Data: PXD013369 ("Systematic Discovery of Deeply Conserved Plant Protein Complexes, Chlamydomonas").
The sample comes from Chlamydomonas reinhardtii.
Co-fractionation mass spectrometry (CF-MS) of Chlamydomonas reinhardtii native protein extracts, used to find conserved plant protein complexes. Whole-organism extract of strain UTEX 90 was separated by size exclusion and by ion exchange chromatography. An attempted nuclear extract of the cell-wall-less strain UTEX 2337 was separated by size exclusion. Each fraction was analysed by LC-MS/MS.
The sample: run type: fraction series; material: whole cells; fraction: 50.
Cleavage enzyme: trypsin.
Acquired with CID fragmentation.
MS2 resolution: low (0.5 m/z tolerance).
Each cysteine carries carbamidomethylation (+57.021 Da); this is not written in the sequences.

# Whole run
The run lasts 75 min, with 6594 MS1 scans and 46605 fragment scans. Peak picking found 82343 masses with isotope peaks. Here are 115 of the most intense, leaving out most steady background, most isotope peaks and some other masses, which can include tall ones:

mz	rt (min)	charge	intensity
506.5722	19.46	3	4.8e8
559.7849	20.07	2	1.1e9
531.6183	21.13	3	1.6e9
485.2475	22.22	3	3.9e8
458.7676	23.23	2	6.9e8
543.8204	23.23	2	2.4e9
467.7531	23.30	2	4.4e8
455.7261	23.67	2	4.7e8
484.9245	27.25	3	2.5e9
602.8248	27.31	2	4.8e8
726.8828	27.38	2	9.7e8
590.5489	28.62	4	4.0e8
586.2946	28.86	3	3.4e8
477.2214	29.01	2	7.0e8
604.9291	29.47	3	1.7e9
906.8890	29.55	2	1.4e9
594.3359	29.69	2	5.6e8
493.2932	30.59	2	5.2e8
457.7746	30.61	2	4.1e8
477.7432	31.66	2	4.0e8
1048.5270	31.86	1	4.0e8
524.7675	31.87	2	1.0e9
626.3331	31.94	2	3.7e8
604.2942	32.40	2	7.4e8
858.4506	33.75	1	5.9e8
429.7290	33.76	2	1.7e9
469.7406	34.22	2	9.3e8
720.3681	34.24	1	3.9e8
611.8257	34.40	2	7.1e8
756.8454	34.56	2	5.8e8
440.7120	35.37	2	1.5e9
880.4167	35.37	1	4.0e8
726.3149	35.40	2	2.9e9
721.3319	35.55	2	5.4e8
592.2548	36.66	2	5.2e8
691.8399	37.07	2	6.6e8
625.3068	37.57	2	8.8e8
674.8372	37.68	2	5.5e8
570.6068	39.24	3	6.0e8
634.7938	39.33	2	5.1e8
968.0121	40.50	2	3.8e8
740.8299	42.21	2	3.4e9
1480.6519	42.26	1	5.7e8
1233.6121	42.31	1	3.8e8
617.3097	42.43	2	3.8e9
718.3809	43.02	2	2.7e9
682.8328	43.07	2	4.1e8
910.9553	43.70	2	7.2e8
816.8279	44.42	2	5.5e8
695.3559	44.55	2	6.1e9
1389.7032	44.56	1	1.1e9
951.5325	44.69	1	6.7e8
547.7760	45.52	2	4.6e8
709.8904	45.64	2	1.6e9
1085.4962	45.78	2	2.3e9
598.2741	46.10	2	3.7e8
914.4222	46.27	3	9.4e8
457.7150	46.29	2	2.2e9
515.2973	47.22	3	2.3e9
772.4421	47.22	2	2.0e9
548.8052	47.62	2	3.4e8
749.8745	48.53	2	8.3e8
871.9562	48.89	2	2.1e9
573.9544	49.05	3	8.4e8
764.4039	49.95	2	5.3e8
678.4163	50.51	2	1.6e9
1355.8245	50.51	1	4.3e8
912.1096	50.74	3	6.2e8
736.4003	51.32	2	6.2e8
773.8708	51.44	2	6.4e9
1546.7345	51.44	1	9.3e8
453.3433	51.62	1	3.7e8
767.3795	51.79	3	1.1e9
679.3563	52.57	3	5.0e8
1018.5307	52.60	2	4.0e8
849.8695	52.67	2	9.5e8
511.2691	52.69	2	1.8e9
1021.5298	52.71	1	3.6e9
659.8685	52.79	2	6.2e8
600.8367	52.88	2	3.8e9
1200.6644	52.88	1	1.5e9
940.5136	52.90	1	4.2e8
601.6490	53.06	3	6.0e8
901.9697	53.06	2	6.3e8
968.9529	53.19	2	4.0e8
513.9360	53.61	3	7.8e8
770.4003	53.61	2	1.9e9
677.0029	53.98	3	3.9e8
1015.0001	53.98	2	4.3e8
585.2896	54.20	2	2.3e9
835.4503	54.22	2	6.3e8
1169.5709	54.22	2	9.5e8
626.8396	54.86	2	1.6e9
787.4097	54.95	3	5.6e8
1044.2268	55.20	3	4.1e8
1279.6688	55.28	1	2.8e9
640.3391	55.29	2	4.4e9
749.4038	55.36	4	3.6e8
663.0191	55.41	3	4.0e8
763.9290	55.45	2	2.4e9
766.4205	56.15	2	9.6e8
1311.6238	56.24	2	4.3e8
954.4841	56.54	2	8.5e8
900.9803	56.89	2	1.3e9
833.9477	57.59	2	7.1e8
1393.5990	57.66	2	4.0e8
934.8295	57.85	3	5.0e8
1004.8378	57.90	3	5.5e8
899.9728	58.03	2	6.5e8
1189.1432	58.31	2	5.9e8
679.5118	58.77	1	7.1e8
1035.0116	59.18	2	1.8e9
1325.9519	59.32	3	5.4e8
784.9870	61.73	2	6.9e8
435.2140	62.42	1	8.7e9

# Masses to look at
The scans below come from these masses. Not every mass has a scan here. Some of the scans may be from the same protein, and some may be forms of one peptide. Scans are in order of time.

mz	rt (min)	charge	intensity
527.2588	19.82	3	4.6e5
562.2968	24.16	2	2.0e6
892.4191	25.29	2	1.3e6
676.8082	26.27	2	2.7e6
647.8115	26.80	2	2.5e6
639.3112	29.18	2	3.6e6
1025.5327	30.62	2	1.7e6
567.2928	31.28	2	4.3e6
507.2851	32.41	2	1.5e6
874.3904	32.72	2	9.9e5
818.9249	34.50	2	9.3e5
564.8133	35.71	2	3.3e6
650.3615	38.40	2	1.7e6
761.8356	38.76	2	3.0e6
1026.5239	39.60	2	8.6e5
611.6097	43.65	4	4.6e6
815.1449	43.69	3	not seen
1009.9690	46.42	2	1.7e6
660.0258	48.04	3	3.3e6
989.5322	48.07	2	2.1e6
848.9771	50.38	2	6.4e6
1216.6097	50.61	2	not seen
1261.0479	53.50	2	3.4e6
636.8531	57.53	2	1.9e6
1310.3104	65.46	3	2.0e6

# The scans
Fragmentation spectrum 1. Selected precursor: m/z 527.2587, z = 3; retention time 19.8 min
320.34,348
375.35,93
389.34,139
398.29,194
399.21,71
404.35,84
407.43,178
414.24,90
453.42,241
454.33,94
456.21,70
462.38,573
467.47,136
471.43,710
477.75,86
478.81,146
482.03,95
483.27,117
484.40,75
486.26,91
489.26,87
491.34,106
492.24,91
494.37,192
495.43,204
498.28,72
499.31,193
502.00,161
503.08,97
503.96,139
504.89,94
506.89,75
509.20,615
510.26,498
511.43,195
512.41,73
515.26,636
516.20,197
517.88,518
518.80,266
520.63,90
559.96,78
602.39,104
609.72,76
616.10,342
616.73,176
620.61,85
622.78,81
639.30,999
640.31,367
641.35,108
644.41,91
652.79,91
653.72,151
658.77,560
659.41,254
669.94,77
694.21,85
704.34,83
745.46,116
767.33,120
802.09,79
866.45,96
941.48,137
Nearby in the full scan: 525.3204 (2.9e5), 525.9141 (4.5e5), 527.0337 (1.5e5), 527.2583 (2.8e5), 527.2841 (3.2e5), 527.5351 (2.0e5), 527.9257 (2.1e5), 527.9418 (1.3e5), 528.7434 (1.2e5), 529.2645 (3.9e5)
Interpretation: EGRPSNATQPGFYR (60%); another sequence or form (40%)
Annotation: [(320.34, "y5++ or y2-H2O+"), (407.43, "b8++"), (462.38, "b9-H2O++"), (471.43, "b9++"), (509.20, "b5-H2O+"), (639.30, "y5+"), (640.31, "y5+ iso1"), (767.33, "y6+"), (941.48, "b9+")]

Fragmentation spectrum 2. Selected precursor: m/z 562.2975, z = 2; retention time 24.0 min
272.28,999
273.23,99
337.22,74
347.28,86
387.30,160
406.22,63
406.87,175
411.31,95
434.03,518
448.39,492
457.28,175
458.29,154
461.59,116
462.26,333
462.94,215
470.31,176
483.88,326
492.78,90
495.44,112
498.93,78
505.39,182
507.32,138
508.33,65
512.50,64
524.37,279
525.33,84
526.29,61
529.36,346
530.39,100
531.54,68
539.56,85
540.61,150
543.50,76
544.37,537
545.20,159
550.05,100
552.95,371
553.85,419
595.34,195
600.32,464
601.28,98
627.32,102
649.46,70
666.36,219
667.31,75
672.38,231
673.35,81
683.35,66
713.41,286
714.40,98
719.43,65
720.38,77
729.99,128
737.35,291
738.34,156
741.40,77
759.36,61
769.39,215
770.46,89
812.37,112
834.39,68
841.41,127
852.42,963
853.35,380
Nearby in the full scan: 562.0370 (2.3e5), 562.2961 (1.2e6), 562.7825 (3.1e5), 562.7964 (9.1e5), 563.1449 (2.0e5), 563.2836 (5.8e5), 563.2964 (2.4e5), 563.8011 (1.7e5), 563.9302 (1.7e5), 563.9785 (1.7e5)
Interpretation: GGPAQLAAADPR (99%)
Annotation: [(272.28, "y2+"), (387.30, "y3+"), (411.31, "b5+"), (458.29, "y4+"), (505.39, "y10++"), (507.32, "b6-NH3+"), (524.37, "b6+"), (525.33, "b6+ iso1"), (529.36, "y5+"), (530.39, "y5+ iso1"), (595.34, "b7+"), (600.32, "y6+"), (601.28, "y6+ iso1"), (649.46, "b8-NH3+"), (666.36, "b8+"), (667.31, "b8+ iso1"), (713.41, "y7+"), (714.40, "y7+ iso1"), (719.43, "b9-H2O+"), (720.38, "b9-NH3+"), (737.35, "b9+"), (738.34, "b9+ iso1"), (834.39, "b10-H2O+"), (841.41, "y8+"), (852.42, "b10+"), (853.35, "b10+ iso1")]

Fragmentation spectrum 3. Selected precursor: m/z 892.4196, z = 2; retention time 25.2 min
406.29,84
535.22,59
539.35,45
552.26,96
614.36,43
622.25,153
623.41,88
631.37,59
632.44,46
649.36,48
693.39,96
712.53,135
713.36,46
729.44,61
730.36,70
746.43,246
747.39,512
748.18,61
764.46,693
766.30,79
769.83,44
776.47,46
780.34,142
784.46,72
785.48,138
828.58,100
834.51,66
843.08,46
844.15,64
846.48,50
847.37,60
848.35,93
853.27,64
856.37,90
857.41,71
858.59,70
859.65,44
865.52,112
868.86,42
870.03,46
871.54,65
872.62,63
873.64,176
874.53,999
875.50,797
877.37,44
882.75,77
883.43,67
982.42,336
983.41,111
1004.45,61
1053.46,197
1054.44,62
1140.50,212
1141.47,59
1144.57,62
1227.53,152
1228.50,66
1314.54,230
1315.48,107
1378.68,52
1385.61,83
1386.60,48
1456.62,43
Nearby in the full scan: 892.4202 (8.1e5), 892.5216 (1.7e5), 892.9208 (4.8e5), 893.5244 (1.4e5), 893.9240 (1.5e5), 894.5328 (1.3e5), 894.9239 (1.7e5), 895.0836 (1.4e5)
Interpretation: TLLAASSSASDSASESGSR (99%)
Annotation: [(406.29, "y4+"), (535.22, "y5+"), (539.35, "b6-H2O+"), (614.36, "y13++"), (622.25, "y6+"), (693.39, "y7+"), (780.34, "y8+"), (784.46, "b9-H2O+"), (785.48, "y17++"), (871.54, "b10-H2O+"), (877.37, "y9-H2O+"), (883.43, "p-H2O++"), (982.42, "y10+"), (983.41, "y10+ iso1"), (1004.45, "b11+"), (1053.46, "y11+"), (1054.44, "y11+ iso1"), (1140.50, "y12+"), (1141.47, "y12+ iso1"), (1144.57, "b13-H2O+"), (1227.53, "y13+"), (1228.50, "y13+ iso1"), (1314.54, "y14+"), (1315.48, "y14+ iso1"), (1378.68, "b15+"), (1385.61, "y15+"), (1386.60, "y15+ iso1"), (1456.62, "y16+")]

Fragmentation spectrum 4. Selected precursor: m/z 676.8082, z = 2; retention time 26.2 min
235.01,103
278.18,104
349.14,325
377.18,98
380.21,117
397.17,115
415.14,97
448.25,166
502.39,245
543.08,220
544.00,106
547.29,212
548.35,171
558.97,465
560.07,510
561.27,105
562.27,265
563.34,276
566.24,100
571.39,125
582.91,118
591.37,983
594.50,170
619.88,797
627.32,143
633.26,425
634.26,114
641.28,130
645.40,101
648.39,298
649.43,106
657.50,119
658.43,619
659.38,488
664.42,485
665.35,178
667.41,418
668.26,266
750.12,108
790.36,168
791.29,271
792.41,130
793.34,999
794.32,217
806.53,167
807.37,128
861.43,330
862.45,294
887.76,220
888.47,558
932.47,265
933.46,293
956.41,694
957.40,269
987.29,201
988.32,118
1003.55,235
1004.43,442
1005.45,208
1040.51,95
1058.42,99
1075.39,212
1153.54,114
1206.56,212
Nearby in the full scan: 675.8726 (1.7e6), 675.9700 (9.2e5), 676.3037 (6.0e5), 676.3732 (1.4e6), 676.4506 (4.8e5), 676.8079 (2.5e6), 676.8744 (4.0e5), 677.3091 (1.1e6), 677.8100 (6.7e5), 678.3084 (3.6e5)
Interpretation: GGGPQYCANVAMK (99%)
Annotation: [(278.18, "y2+"), (349.14, "y3+"), (380.21, "b5-NH3+"), (397.17, "b5+"), (448.25, "y4+"), (562.27, "y5+"), (591.37, "y10++"), (619.88, "y11++"), (633.26, "y6+"), (634.26, "y6+ iso1"), (648.39, "y12++"), (667.41, "p-H2O++"), (791.29, "b8+"), (792.41, "b8+ iso1"), (793.34, "y7+"), (794.32, "y7+ iso1"), (956.41, "y8+"), (957.40, "y8+ iso1"), (987.29, "b10-NH3+"), (988.32, "b10-NH3+ iso1"), (1004.43, "b10+"), (1005.45, "b10+ iso1"), (1058.42, "b11-NH3+"), (1075.39, "b11+"), (1206.56, "b12+")]

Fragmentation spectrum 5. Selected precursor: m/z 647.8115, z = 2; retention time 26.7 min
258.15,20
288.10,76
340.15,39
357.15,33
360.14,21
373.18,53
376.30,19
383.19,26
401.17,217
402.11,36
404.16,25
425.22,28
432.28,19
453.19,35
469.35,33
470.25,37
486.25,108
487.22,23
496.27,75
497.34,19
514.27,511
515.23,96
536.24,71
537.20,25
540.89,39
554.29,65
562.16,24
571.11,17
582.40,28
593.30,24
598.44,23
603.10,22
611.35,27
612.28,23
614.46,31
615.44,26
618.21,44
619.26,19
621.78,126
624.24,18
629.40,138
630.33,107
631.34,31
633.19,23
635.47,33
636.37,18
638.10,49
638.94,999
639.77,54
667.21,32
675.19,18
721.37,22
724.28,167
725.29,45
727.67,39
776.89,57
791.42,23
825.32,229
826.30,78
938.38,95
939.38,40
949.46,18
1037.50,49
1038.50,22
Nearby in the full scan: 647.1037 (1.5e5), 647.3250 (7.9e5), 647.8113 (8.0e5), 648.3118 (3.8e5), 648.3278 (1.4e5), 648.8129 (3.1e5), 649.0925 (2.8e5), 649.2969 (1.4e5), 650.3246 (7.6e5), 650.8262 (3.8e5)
Interpretation: QEVITGMCGATK (99%)
Annotation: [(258.15, "b2+"), (340.15, "b3-NH3+"), (357.15, "b3+"), (453.19, "b4-NH3+"), (470.25, "b4+"), (536.24, "y5+"), (537.20, "y5+ iso1"), (554.29, "b5-NH3+"), (611.35, "b6-NH3+"), (638.94, "p-H2O++"), (667.21, "y6+"), (724.28, "y7+"), (725.29, "y7+ iso1"), (825.32, "y8+"), (826.30, "y8+ iso1"), (938.38, "y9+"), (939.38, "y9+ iso1"), (1037.50, "y10+"), (1038.50, "y10+ iso1")]

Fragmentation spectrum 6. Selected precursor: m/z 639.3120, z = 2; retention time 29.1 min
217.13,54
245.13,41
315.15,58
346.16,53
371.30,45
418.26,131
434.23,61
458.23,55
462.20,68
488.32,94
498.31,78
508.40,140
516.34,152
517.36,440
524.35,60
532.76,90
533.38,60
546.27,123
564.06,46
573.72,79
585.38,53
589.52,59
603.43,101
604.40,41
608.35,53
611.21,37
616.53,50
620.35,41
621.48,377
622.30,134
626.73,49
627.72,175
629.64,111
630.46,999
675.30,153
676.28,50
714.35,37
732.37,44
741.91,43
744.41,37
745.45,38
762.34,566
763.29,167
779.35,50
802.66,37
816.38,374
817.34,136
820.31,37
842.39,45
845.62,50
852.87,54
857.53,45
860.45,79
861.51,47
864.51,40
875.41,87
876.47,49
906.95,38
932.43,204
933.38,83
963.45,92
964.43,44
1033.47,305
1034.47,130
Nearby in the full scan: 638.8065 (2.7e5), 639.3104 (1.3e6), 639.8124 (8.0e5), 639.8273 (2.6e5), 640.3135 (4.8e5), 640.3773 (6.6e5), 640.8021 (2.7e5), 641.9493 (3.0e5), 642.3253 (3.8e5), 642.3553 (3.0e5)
Interpretation: MLTGLSEQGADR (99%)
Annotation: [(217.13, "a2+"), (245.13, "b2+"), (346.16, "b3+"), (418.26, "y4+"), (488.32, "a5+"), (498.31, "b5-H2O+"), (508.40, "y10-H2O++"), (516.34, "b5+"), (517.36, "y10++"), (546.27, "y5+"), (585.38, "b6-H2O+"), (603.43, "b6+"), (604.40, "b6+ iso1"), (630.46, "p-H2O++"), (675.30, "y6+"), (676.28, "y6+ iso1"), (714.35, "b7-H2O+"), (732.37, "b7+"), (744.41, "y7-H2O+"), (762.34, "y7+"), (763.29, "y7+ iso1"), (842.39, "b8-H2O+"), (860.45, "b8+"), (861.51, "b8+ iso1"), (875.41, "y8+"), (876.47, "y8+ iso1"), (932.43, "y9+"), (933.38, "y9+ iso1"), (1033.47, "y10+"), (1034.47, "y10+ iso1")]

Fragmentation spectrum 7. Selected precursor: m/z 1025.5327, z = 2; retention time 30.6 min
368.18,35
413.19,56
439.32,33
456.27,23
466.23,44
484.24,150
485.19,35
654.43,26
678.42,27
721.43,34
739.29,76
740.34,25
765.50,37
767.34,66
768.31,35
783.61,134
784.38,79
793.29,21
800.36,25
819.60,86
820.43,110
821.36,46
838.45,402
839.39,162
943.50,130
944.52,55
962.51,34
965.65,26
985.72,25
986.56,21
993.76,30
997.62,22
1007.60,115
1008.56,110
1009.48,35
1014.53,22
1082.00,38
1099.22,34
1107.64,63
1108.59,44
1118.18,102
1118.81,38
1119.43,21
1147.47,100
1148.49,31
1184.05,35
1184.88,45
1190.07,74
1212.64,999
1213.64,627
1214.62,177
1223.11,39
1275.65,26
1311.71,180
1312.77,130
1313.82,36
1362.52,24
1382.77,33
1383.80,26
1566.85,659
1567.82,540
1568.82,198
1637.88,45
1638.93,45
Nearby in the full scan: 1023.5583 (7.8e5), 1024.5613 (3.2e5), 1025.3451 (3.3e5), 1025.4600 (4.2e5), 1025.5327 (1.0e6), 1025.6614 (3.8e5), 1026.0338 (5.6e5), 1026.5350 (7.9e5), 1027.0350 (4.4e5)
Interpretation: GAAAAAAPSAVPTAPASASATGGPK (90%)
Annotation: [(413.19, "b6+"), (456.27, "a7+"), (466.23, "b7-H2O+"), (484.24, "b7+"), (485.19, "b7+ iso1"), (721.43, "b10-H2O+"), (739.29, "b10+"), (740.34, "b10+ iso1"), (819.60, "y19++"), (820.43, "b11-H2O+"), (821.36, "b11-H2O+ iso1"), (838.45, "b11+"), (839.39, "b11+ iso1"), (943.50, "y11+"), (944.52, "y11+ iso1"), (1014.53, "y12+"), (1107.64, "b14+"), (1108.59, "b14+ iso1"), (1212.64, "y14+"), (1213.64, "y14+ iso1"), (1275.65, "b16+"), (1311.71, "y15+"), (1312.77, "y15+ iso1"), (1382.77, "y16+"), (1383.80, "y16+ iso1"), (1566.85, "y18+"), (1567.82, "y18+ iso1"), (1637.88, "y19+"), (1638.93, "y19+ iso1")]

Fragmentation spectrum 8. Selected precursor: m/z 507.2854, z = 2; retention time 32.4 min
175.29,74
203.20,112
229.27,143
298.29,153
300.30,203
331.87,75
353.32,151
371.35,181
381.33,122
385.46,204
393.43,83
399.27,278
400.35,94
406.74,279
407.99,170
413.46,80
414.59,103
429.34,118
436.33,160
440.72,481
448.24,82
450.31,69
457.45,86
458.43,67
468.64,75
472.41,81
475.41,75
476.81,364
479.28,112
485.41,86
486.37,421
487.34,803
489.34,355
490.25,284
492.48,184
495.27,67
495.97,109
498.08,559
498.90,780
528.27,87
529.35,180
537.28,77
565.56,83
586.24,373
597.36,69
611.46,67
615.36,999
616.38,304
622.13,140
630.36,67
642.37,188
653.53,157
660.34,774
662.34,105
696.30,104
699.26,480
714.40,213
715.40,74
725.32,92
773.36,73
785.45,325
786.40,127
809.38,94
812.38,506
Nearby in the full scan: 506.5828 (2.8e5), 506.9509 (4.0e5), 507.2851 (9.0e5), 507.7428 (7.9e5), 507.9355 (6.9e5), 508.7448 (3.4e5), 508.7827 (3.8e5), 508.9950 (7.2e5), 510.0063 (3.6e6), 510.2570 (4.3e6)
Interpretation: LDAVETPLR (99%)
Annotation: [(175.29, "y1+"), (229.27, "b2+"), (300.30, "b3+"), (381.33, "b4-H2O+"), (393.43, "y7++"), (399.27, "b4+"), (400.35, "b4+ iso1"), (486.37, "y4+"), (498.08, "p-H2O++"), (528.27, "b5+"), (597.36, "y5-H2O+"), (611.46, "b6-H2O+"), (615.36, "y5+"), (616.38, "y5+ iso1"), (714.40, "y6+"), (715.40, "y6+ iso1"), (785.45, "y7+"), (786.40, "y7+ iso1")]

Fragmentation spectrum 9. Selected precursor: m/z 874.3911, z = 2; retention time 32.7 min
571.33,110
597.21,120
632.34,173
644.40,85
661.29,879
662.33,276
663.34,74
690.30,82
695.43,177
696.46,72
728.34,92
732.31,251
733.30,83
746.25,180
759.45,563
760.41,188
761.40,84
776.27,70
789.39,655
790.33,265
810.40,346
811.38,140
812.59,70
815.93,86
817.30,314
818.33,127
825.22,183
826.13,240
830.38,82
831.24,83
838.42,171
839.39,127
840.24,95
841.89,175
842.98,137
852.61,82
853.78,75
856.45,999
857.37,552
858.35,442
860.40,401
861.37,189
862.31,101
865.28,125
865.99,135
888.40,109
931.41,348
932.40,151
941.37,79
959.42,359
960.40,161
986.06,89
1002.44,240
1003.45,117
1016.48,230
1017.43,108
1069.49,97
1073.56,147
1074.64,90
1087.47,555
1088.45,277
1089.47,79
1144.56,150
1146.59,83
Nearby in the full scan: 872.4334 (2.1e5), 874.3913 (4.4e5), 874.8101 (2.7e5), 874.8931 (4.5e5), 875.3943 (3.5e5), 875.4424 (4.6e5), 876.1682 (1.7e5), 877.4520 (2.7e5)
Interpretation: AMQDSAAAAAAGAPGMGGDK (90%)
Annotation: [(661.29, "y7+"), (662.33, "y7+ iso1"), (728.34, "b8-H2O+"), (732.31, "y8+"), (733.30, "y8+ iso1"), (746.25, "b8+"), (789.39, "y9+"), (790.33, "y9+ iso1"), (817.30, "b9+"), (818.33, "b9+ iso1"), (860.40, "y10+"), (861.37, "y10+ iso1"), (865.28, "p-H2O++"), (888.40, "b10+"), (931.41, "y11+"), (932.40, "y11+ iso1"), (941.37, "b11-H2O+"), (959.42, "b11+"), (960.40, "b11+ iso1"), (1002.44, "y12+"), (1003.45, "y12+ iso1"), (1016.48, "b12+"), (1017.43, "b12+ iso1"), (1069.49, "b13-H2O+"), (1073.56, "y13+"), (1074.64, "y13+ iso1"), (1087.47, "b13+"), (1088.45, "b13+ iso1"), (1144.56, "y14+")]

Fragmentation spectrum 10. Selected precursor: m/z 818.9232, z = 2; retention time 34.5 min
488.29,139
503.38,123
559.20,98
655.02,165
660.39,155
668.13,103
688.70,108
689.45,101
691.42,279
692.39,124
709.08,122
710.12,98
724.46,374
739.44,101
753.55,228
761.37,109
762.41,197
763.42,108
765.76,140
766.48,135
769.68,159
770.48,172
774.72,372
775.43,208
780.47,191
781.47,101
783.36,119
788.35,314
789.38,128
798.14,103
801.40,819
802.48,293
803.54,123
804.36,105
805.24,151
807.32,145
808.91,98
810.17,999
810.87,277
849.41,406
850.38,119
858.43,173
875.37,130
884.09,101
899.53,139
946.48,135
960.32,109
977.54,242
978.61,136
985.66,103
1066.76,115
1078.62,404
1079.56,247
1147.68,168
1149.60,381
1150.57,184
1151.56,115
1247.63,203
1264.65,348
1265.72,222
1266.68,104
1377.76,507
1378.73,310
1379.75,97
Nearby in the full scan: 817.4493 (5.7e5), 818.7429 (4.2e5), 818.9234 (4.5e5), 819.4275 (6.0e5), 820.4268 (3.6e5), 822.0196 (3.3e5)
Interpretation: MKLDATQSAGMITAAK (99%)
Annotation: [(488.29, "b4+"), (503.38, "y5+"), (660.39, "b6+"), (691.42, "y7+"), (692.39, "y7+ iso1"), (753.55, "y15++"), (762.41, "y8+"), (763.42, "y8+ iso1"), (770.48, "b7-H2O+"), (788.35, "b7+"), (789.38, "b7+ iso1"), (810.17, "p-H2O++"), (849.41, "y9+"), (850.38, "y9+ iso1"), (858.43, "b8-NH3+"), (875.37, "b8+"), (946.48, "b9+"), (977.54, "y10+"), (978.61, "y10+ iso1"), (1078.62, "y11+"), (1079.56, "y11+ iso1"), (1149.60, "y12+"), (1150.57, "y12+ iso1"), (1247.63, "b12+"), (1264.65, "y13+"), (1265.72, "y13+ iso1"), (1377.76, "y14+"), (1378.73, "y14+ iso1")]

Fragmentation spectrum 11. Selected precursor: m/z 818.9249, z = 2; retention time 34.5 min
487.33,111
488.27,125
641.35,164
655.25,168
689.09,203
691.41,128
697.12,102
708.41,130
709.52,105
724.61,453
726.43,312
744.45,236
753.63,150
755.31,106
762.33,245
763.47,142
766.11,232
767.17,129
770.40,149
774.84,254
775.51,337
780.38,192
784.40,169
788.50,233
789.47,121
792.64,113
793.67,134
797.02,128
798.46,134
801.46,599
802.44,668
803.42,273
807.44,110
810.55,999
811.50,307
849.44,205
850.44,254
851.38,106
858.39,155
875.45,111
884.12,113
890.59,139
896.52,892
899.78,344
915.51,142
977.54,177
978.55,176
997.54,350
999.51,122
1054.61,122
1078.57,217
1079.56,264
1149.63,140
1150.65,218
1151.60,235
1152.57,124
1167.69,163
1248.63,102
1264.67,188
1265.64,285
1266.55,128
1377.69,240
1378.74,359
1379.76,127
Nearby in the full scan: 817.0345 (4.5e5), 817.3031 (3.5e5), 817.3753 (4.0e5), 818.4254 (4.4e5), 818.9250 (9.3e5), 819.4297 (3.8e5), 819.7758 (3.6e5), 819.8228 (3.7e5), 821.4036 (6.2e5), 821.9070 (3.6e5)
The same precursor as scan 10 and at about the same time. The peaks in common include that scan's y8+, y9+, y10+, y11+, y12+, y13+, y14+ and y15++.
Interpretation: MKLDATQSAGMITAAK (99%)
Annotation: [(488.27, "b4+"), (691.41, "y7+"), (744.45, "y8-H2O+ or y15-H2O++"), (753.63, "y15++"), (762.33, "y8+"), (763.47, "y8+ iso1"), (770.40, "b7-H2O+"), (788.50, "b7+"), (789.47, "b7+ iso1"), (849.44, "y9+"), (858.39, "b8-NH3+"), (875.45, "b8+"), (977.54, "y10+"), (1078.57, "y11+"), (1149.63, "y12+"), (1264.67, "y13+"), (1377.69, "y14+")]

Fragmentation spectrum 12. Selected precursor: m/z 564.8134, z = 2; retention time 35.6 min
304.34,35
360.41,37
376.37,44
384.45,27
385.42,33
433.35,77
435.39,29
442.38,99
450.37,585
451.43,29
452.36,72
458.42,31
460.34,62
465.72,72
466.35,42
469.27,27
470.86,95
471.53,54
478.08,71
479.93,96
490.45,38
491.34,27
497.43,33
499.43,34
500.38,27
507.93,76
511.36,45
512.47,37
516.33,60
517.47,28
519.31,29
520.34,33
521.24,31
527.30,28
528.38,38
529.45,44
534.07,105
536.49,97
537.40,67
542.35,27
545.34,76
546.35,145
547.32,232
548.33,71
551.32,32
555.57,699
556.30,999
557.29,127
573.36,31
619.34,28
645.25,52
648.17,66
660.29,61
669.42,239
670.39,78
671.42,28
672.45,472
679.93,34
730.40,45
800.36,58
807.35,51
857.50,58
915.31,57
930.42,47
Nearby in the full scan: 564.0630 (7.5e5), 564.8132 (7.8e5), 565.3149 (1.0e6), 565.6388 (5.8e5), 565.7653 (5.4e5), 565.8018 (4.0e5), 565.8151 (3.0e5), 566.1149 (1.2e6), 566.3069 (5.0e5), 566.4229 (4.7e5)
Interpretation: LGTGMLPVQGR (99%)
Annotation: [(442.38, "y4-NH3+ or b5-H2O+"), (460.34, "b5+"), (470.86, "y9-H2O++"), (479.93, "y9++"), (555.57, "p-H2O++"), (556.30, "y5+"), (557.29, "y5+ iso1"), (573.36, "b6+"), (669.42, "y6+"), (800.36, "y7+"), (857.50, "y8+")]

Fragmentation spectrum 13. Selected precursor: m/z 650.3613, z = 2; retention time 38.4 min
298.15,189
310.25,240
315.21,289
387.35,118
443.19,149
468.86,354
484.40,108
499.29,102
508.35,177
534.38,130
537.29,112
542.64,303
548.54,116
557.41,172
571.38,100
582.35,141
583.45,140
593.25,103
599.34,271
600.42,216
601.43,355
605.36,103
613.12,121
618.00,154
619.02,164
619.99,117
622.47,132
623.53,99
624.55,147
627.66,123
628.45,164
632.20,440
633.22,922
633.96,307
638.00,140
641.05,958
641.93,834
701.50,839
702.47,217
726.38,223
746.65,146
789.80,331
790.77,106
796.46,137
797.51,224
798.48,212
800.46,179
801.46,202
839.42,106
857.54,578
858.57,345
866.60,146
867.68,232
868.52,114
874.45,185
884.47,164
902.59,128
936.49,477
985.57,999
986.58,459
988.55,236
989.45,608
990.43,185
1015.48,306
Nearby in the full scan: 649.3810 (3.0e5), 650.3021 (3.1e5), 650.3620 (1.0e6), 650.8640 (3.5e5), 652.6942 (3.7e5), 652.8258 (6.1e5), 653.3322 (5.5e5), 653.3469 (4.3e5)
Interpretation: WQQGVGSAVLVR (99%)
Annotation: [(298.15, "b2-NH3+"), (315.21, "b2+"), (387.35, "y3+"), (443.19, "b3+"), (557.41, "y5+"), (571.38, "a5+"), (582.35, "b5-NH3+"), (599.34, "b5+"), (641.05, "p-H2O++"), (701.50, "y7+"), (702.47, "y7+ iso1"), (726.38, "b7-NH3+"), (796.46, "b8-H2O+"), (800.46, "y8+"), (857.54, "y9+"), (858.57, "y9+ iso1"), (985.57, "y10+"), (986.58, "y10+ iso1")]

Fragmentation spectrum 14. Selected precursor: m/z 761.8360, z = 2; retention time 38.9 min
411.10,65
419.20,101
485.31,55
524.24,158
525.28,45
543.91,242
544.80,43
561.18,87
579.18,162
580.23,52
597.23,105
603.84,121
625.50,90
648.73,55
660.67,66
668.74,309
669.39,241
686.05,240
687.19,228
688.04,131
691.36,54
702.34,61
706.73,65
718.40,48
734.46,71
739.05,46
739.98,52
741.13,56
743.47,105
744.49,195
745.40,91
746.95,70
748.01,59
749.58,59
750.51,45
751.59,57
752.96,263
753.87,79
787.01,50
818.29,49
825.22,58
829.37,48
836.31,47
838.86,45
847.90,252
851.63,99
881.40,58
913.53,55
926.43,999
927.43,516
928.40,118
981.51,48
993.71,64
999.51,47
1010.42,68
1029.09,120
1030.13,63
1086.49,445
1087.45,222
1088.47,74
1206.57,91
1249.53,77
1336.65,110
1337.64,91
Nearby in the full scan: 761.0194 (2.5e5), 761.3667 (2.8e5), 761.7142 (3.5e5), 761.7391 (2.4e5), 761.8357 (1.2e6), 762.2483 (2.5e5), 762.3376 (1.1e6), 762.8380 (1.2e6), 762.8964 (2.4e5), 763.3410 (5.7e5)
Interpretation: SVSYCPAAYYADR (99%)
Annotation: [(419.20, "b4-H2O+"), (524.24, "y4+"), (525.28, "y4+ iso1"), (543.91, "y9++"), (579.18, "b5-H2O+"), (597.23, "b5+"), (625.50, "y10++"), (668.74, "y11++"), (718.40, "y12++"), (752.96, "p-H2O++"), (818.29, "b8-H2O+"), (829.37, "y7+"), (836.31, "b8+"), (926.43, "y8+"), (927.43, "y8+ iso1"), (981.51, "b9-H2O+"), (999.51, "b9+"), (1086.49, "y9+"), (1087.45, "y9+ iso1"), (1249.53, "y10+"), (1336.65, "y11+"), (1337.64, "y11+ iso1")]

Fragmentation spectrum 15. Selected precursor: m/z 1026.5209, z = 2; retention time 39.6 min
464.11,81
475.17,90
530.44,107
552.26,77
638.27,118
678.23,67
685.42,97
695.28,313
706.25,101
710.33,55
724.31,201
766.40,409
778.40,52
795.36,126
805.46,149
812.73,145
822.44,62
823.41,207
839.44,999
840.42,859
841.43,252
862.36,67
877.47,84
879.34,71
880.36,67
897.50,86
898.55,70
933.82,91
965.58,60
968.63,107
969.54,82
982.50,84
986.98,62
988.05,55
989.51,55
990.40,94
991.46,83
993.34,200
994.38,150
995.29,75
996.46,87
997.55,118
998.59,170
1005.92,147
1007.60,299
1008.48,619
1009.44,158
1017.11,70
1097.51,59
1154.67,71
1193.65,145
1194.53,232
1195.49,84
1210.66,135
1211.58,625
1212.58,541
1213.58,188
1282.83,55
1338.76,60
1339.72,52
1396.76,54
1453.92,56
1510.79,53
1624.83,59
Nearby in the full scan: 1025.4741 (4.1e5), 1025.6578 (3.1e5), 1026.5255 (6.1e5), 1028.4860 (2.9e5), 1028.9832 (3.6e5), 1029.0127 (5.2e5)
Interpretation: ALLEGGGGGGAGGAGEPGPSAAALR as its M+2 isotope (90%)
Annotation: [(685.42, "y7+"), (724.31, "y8-H2O+"), (812.73, "y21++"), (839.44, "y9+"), (879.34, "b12-H2O+"), (897.50, "b12+"), (933.82, "y23++"), (968.63, "y10+"), (969.54, "y10+ iso1"), (990.40, "y24++"), (997.55, "a14+"), (1007.60, "b14-H2O+ or y11-H2O+"), (1193.65, "b16-H2O+ or y14-NH3+"), (1210.66, "y14+"), (1211.58, "b16+"), (1212.58, "b16+ iso1"), (1338.76, "y16+"), (1339.72, "y16+ iso1")]

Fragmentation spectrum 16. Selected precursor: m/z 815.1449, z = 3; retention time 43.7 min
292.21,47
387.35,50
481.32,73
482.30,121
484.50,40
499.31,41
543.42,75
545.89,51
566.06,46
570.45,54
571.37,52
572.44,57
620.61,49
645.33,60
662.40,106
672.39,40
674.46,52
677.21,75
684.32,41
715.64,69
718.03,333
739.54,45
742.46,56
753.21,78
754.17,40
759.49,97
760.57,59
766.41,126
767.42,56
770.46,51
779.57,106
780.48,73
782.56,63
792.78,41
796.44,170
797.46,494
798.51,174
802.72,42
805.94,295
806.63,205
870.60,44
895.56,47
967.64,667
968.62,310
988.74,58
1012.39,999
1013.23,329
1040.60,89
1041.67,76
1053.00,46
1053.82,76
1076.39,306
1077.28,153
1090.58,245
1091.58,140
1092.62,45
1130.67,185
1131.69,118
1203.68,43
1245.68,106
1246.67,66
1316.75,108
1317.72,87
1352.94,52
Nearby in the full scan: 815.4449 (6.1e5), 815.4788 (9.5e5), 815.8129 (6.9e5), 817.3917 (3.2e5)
Interpretation: YKKPAQLVLVVLPVKPSDEYR as its M+1 isotope (85%); another sequence or form (15%)
Annotation: [(292.21, "b2+"), (499.31, "b4-H2O+"), (545.89, "y9++"), (620.61, "b11++"), (677.21, "b12++"), (718.03, "y19+++"), (766.41, "y6+"), (767.42, "y6+ iso1"), (988.74, "b18++"), (1012.39, "y18++"), (1076.39, "y19++"), (1090.58, "y9+"), (1091.58, "y9+ iso1"), (1203.68, "y10+"), (1352.94, "b12+")]

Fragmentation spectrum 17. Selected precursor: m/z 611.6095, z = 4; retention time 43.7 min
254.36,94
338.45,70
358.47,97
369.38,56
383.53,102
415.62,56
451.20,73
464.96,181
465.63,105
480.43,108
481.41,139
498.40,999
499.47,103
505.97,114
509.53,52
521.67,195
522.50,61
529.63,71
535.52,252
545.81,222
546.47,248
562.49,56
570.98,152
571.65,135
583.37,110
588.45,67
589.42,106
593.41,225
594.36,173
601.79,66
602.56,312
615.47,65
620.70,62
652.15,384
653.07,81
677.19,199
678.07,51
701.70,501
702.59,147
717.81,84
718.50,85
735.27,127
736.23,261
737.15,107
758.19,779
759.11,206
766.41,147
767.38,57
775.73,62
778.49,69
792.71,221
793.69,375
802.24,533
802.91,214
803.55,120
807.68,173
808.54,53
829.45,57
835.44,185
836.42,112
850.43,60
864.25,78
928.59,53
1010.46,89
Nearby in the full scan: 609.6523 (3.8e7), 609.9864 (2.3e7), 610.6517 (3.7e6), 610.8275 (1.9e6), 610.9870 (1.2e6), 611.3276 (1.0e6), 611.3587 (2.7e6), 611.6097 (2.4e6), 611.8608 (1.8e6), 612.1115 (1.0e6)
Interpretation: YKKPAQLVLVVLPVKPSDEYR as its M+1 isotope (99%)
Annotation: [(464.96, "b8++"), (505.97, "y13+++"), (521.67, "b9++"), (545.81, "y9++"), (570.98, "b10++"), (588.45, "b5+"), (602.56, "y10++"), (620.70, "b11++"), (652.15, "y11++"), (677.19, "b12++"), (701.70, "y12++"), (758.19, "y13++"), (766.41, "y6+"), (767.38, "y6+ iso1"), (807.68, "y14++"), (829.45, "b7+"), (864.25, "y15++"), (928.59, "b8+")]

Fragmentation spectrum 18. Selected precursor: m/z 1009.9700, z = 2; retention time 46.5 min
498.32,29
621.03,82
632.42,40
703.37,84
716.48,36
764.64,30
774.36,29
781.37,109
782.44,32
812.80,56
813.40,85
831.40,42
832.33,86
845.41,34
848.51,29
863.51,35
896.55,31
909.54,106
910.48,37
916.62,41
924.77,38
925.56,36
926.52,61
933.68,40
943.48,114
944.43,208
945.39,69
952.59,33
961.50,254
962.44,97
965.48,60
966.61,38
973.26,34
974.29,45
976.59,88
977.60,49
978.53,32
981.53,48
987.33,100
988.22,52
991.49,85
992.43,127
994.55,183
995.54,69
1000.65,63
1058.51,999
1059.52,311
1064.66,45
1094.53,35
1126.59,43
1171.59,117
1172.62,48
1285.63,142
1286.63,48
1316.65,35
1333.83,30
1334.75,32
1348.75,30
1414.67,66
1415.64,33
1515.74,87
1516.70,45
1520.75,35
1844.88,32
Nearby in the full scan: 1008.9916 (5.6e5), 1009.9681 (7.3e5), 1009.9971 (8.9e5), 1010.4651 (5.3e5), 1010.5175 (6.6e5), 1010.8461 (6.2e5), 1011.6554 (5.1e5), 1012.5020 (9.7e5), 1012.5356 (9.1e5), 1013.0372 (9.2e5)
Interpretation: AVGEFTENLPEEAQDDVR (99%)
Annotation: [(632.42, "y5+"), (703.37, "y6+"), (716.48, "b7-H2O+"), (831.40, "b8-NH3+"), (832.33, "y7+"), (848.51, "b8+"), (896.55, "y15++"), (943.48, "b9-H2O+ or y8-H2O+"), (944.43, "b9-NH3+ or y8-NH3+"), (961.50, "y8+ or b9+"), (965.48, "y17-H2O++"), (1058.51, "y9+"), (1059.52, "y9+ iso1"), (1171.59, "y10+"), (1172.62, "y10+ iso1"), (1285.63, "y11+"), (1286.63, "y11+ iso1"), (1316.65, "b12+"), (1414.67, "y12+"), (1415.64, "y12+ iso1"), (1515.74, "y13+ or b14+"), (1844.88, "b17+")]

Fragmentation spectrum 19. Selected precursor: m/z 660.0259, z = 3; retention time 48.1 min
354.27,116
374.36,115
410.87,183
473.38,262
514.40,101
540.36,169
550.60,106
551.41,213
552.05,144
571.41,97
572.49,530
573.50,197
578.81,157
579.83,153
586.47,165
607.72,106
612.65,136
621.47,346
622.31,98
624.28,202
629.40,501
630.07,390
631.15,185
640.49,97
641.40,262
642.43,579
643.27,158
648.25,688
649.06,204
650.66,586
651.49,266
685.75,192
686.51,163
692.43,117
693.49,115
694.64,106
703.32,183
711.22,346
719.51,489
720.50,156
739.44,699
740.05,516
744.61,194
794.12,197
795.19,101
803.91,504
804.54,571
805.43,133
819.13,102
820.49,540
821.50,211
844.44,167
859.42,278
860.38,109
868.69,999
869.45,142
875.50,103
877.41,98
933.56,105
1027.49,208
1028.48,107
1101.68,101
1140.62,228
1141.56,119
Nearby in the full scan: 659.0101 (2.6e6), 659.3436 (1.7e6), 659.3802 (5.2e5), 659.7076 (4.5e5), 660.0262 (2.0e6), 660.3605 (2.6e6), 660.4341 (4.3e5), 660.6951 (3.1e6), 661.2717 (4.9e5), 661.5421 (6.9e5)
Interpretation: ELEEGYRPAITFVVVQK (99%)
Annotation: [(354.27, "b3-H2O+"), (374.36, "y3+"), (473.38, "y4+"), (540.36, "b5-H2O+"), (551.41, "y10++"), (572.49, "y5+"), (573.50, "y5+ iso1"), (629.40, "y11++"), (703.32, "b6-H2O+"), (711.22, "y12++"), (719.51, "y6+"), (720.50, "y6+ iso1"), (739.44, "y13++"), (744.61, "b13-H2O++"), (794.12, "b14-H2O++"), (803.91, "y14++"), (820.49, "y7+"), (821.50, "y7+ iso1"), (868.69, "y15++"), (877.41, "b7+"), (933.56, "y8+"), (1101.68, "y10+")]

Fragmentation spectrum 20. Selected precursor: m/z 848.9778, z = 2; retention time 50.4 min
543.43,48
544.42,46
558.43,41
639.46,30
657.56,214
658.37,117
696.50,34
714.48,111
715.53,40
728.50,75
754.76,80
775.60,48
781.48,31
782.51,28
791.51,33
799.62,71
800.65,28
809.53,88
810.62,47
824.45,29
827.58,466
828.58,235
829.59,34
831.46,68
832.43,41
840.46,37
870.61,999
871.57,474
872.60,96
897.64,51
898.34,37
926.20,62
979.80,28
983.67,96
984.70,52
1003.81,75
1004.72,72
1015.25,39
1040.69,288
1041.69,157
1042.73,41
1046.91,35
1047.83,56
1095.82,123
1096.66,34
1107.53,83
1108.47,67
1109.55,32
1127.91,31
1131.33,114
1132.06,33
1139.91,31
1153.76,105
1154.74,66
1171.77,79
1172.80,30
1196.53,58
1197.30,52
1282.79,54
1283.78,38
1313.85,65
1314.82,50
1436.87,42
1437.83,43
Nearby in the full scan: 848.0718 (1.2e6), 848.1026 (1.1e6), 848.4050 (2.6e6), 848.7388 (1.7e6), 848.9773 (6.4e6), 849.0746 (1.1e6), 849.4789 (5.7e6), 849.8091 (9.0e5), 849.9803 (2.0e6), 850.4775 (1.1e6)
Interpretation: VSDIELGIPSQVVVGGK (99%)
Annotation: [(558.43, "y6+"), (639.46, "b6-H2O+"), (657.56, "b6+"), (658.37, "b6+ iso1"), (696.50, "b7-H2O+"), (714.48, "b7+"), (715.53, "b7+ iso1"), (809.53, "b8-H2O+"), (810.62, "b8-H2O+ iso1"), (827.58, "b8+"), (828.58, "b8+ iso1"), (870.61, "y9+"), (871.57, "y9+ iso1"), (983.67, "y10+"), (984.70, "y10+ iso1"), (1040.69, "y11+"), (1041.69, "y11+ iso1"), (1153.76, "y12+"), (1154.74, "y12+ iso1"), (1282.79, "y13+"), (1283.78, "y13+ iso1"), (1436.87, "b14+"), (1437.83, "b14+ iso1")]

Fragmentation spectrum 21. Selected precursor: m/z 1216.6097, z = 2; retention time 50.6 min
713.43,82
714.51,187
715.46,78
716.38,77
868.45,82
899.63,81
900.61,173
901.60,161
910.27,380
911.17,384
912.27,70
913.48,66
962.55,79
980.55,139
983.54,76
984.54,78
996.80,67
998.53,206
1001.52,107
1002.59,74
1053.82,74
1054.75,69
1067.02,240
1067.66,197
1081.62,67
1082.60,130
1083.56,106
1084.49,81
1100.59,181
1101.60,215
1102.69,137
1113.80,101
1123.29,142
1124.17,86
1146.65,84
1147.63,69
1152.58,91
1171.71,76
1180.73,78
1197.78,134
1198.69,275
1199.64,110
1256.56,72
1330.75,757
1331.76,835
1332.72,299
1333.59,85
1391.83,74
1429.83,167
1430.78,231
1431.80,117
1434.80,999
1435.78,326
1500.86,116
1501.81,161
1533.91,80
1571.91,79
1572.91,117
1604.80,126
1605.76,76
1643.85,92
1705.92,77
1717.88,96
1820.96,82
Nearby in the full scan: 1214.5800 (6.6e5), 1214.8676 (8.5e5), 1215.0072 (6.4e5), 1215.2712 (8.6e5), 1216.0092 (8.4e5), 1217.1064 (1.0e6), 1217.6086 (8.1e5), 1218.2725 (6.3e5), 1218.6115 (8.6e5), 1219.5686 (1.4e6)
Interpretation: DLAPASATGDVPGGAAAAAAAEDLPPR (90%)
Annotation: [(868.45, "y8+"), (899.63, "b10+"), (980.55, "b11-H2O+"), (998.53, "b11+"), (1067.02, "y24++"), (1081.62, "y11+"), (1152.58, "y12+ or b13+"), (1434.80, "y16+"), (1435.78, "y16+ iso1"), (1533.91, "y17+"), (1705.92, "y19+")]

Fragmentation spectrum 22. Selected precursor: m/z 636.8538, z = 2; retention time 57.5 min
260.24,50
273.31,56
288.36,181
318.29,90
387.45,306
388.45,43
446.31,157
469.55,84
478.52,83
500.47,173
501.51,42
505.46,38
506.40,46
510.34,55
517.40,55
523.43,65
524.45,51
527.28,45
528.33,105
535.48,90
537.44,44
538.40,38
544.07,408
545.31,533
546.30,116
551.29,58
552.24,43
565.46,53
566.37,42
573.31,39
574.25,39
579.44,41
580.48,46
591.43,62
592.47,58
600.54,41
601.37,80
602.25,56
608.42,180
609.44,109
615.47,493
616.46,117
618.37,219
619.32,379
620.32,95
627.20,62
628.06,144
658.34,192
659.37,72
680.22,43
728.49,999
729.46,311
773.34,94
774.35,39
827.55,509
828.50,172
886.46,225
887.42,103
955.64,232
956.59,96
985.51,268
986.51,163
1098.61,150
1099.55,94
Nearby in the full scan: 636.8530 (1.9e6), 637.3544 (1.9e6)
Interpretation: DAMQVLDIVIR (99%)
Annotation: [(288.36, "y2+"), (318.29, "b3+"), (387.45, "y3+"), (388.45, "y3+ iso1"), (446.31, "b4+"), (478.52, "y8++"), (500.47, "y4+"), (501.51, "y4+ iso1"), (527.28, "b5-H2O+"), (528.33, "b5-NH3+"), (544.07, "y9++"), (545.31, "b5+"), (546.30, "b5+ iso1"), (579.44, "y10++"), (615.47, "y5+"), (616.46, "y5+ iso1"), (628.06, "p-H2O++"), (658.34, "b6+"), (659.37, "b6+ iso1"), (728.49, "y6+"), (729.46, "y6+ iso1"), (773.34, "b7+"), (774.35, "b7+ iso1"), (827.55, "y7+"), (828.50, "y7+ iso1"), (886.46, "b8+"), (887.42, "b8+ iso1"), (955.64, "y8+"), (956.59, "y8+ iso1"), (985.51, "b9+"), (986.51, "b9+ iso1"), (1098.61, "b10+"), (1099.55, "b10+ iso1")]

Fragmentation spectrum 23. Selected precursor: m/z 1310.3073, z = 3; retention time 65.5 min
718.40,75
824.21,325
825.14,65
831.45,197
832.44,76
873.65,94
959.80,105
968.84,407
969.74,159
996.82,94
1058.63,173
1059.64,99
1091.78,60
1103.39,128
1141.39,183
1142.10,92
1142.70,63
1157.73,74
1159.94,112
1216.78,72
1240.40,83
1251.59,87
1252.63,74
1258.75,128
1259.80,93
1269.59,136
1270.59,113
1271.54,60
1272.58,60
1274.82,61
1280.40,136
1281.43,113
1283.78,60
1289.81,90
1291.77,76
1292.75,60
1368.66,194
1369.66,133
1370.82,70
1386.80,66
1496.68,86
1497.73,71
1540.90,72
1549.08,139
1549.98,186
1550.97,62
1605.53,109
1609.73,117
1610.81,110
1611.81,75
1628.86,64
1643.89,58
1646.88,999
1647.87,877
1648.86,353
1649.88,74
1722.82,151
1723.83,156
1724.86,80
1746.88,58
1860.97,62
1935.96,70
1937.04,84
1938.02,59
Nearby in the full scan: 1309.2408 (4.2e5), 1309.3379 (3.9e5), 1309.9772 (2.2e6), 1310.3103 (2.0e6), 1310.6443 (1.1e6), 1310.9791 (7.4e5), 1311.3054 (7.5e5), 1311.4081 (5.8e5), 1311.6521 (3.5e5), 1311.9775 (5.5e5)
Interpretation: QFPMCGFSNTVVQILN[Deamidated]VMDVPYQTVNILEDDAIR as its M+1 isotope (70%); QFPMCGFSNTVVQ[Deamidated]ILNVMDVPYQTVNILEDDAIR as its M+1 isotope (5%); another sequence or form (25%)
Annotation, taking the likeliest candidate: [(718.40, "y6+"), (824.21, "y14++"), (831.45, "y7+"), (832.44, "y7+ iso1"), (873.65, "y15++"), (968.84, "b17++"), (996.82, "y17++"), (1058.63, "y9+"), (1059.64, "y9+ iso1"), (1103.39, "y19++"), (1141.39, "b20++"), (1157.73, "y10+"), (1159.94, "y20++"), (1216.78, "y21++"), (1251.59, "b11-H2O+"), (1258.75, "y11+"), (1259.80, "y11+ iso1"), (1269.59, "b11+"), (1270.59, "b11+ iso1"), (1368.66, "b12+"), (1369.66, "b12+ iso1"), (1386.80, "y12+"), (1496.68, "b13+"), (1497.73, "b13+ iso1"), (1609.73, "b14+"), (1610.81, "b14+ iso1"), (1628.86, "y14-H2O+"), (1646.88, "y14+"), (1647.87, "y14+ iso1"), (1722.82, "b15+"), (1723.83, "b15+ iso1"), (1860.97, "y16+")]

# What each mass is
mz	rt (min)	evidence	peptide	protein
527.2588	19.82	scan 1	EGRPSNATQPGFYR (uncertain)	Uncharacterized protein (A0A2K3DBD7), if the peptide is right
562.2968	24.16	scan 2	GGPAQLAAADPR	Argonaute-like protein (A0A2K3DTU5)
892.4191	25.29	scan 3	TLLAASSSASDSASESGSR	Argonaute-like protein (A0A2K3DTU5)
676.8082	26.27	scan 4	GGGPQYCANVAMK	Argonaute-like protein (A0A2K3DTU5)
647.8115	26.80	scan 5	QEVITGMCGATK	Argonaute-like protein (A0A2K3DTU5)
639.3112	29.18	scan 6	MLTGLSEQGADR	Argonaute-like protein (A0A2K3DTU5)
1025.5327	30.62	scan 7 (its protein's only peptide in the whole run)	GAAAAAAPSAVPTAPASASATGGPK	Uncharacterized protein (A0A2K3CVF7) (rests on one peptide)
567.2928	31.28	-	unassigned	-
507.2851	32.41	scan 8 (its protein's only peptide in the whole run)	LDAVETPLR	Uncharacterized protein (A8I3E4) (rests on one peptide)
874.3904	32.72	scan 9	AMQDSAAAAAAGAPGMGGDK	Uncharacterized protein (A0A2K3CQM5)
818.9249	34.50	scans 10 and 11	MKLDATQSAGMITAAK	Argonaute-like protein (A0A2K3DTU5)
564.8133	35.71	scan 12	LGTGMLPVQGR	Argonaute-like protein (A0A2K3DTU5)
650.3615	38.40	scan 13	WQQGVGSAVLVR	Uncharacterized protein (A0A2K3DBD7)
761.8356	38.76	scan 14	SVSYCPAAYYADR	Argonaute-like protein (A0A2K3DTU5)
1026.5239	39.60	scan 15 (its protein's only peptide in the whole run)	ALLEGGGGGGAGGAGEPGPSAAALR as its M+2 isotope	Uncharacterized protein (A0A2K3D7X4) (rests on one peptide)
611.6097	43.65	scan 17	YKKPAQLVLVVLPVKPSDEYR as its M+1 isotope	Argonaute-like protein (A0A2K3DTU5)
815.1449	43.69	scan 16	YKKPAQLVLVVLPVKPSDEYR as its M+1 isotope	Argonaute-like protein (A0A2K3DTU5)
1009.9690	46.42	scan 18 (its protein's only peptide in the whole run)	AVGEFTENLPEEAQDDVR	Uncharacterized protein (A0A2K3D7X4) (rests on one peptide)
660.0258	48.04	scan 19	ELEEGYRPAITFVVVQK	Argonaute-like protein (A0A2K3DTU5)
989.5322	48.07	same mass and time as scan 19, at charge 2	ELEEGYRPAITFVVVQK	Argonaute-like protein (A0A2K3DTU5)
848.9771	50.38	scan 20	VSDIELGIPSQVVVGGK	Argonaute-like protein (A0A2K3DTU5)
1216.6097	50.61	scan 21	DLAPASATGDVPGGAAAAAAAEDLPPR	Argonaute-like protein (A0A2K3DTU5)
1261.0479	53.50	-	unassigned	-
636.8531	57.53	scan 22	DAMQVLDIVIR	Argonaute-like protein (A0A2K3DTU5)
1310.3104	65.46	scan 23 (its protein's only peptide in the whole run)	QFPMCGFSNTVVQILN[Deamidated]VMDVPYQTVNILEDDAIR as its M+1 isotope (uncertain)	Glutaredoxin (A0A2K3DJF6), if the peptide is right (rests on one peptide)

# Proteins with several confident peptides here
- Scans 2, 3, 4, 5, 6, 10, 11, 12, 14, 16, 17, 19, 20, 21 and 22: 13 peptides of Argonaute-like protein (CHLRE_04g214250v5, A0A2K3DTU5). These scans cover residues 202-228, 317-327, 432-443, 470-481, 539-554, 588-598, 724-744, 749-765, 775-787, 866-877, 924-940, 1026-1038 and 1045-1063 of its 1095 residues.
- Scans 15 and 18: 2 peptides of Uncharacterized protein (CHLRE_11g467745v5, A0A2K3D7X4). These scans cover residues 846-870 and 954-971 of its 1012 residues.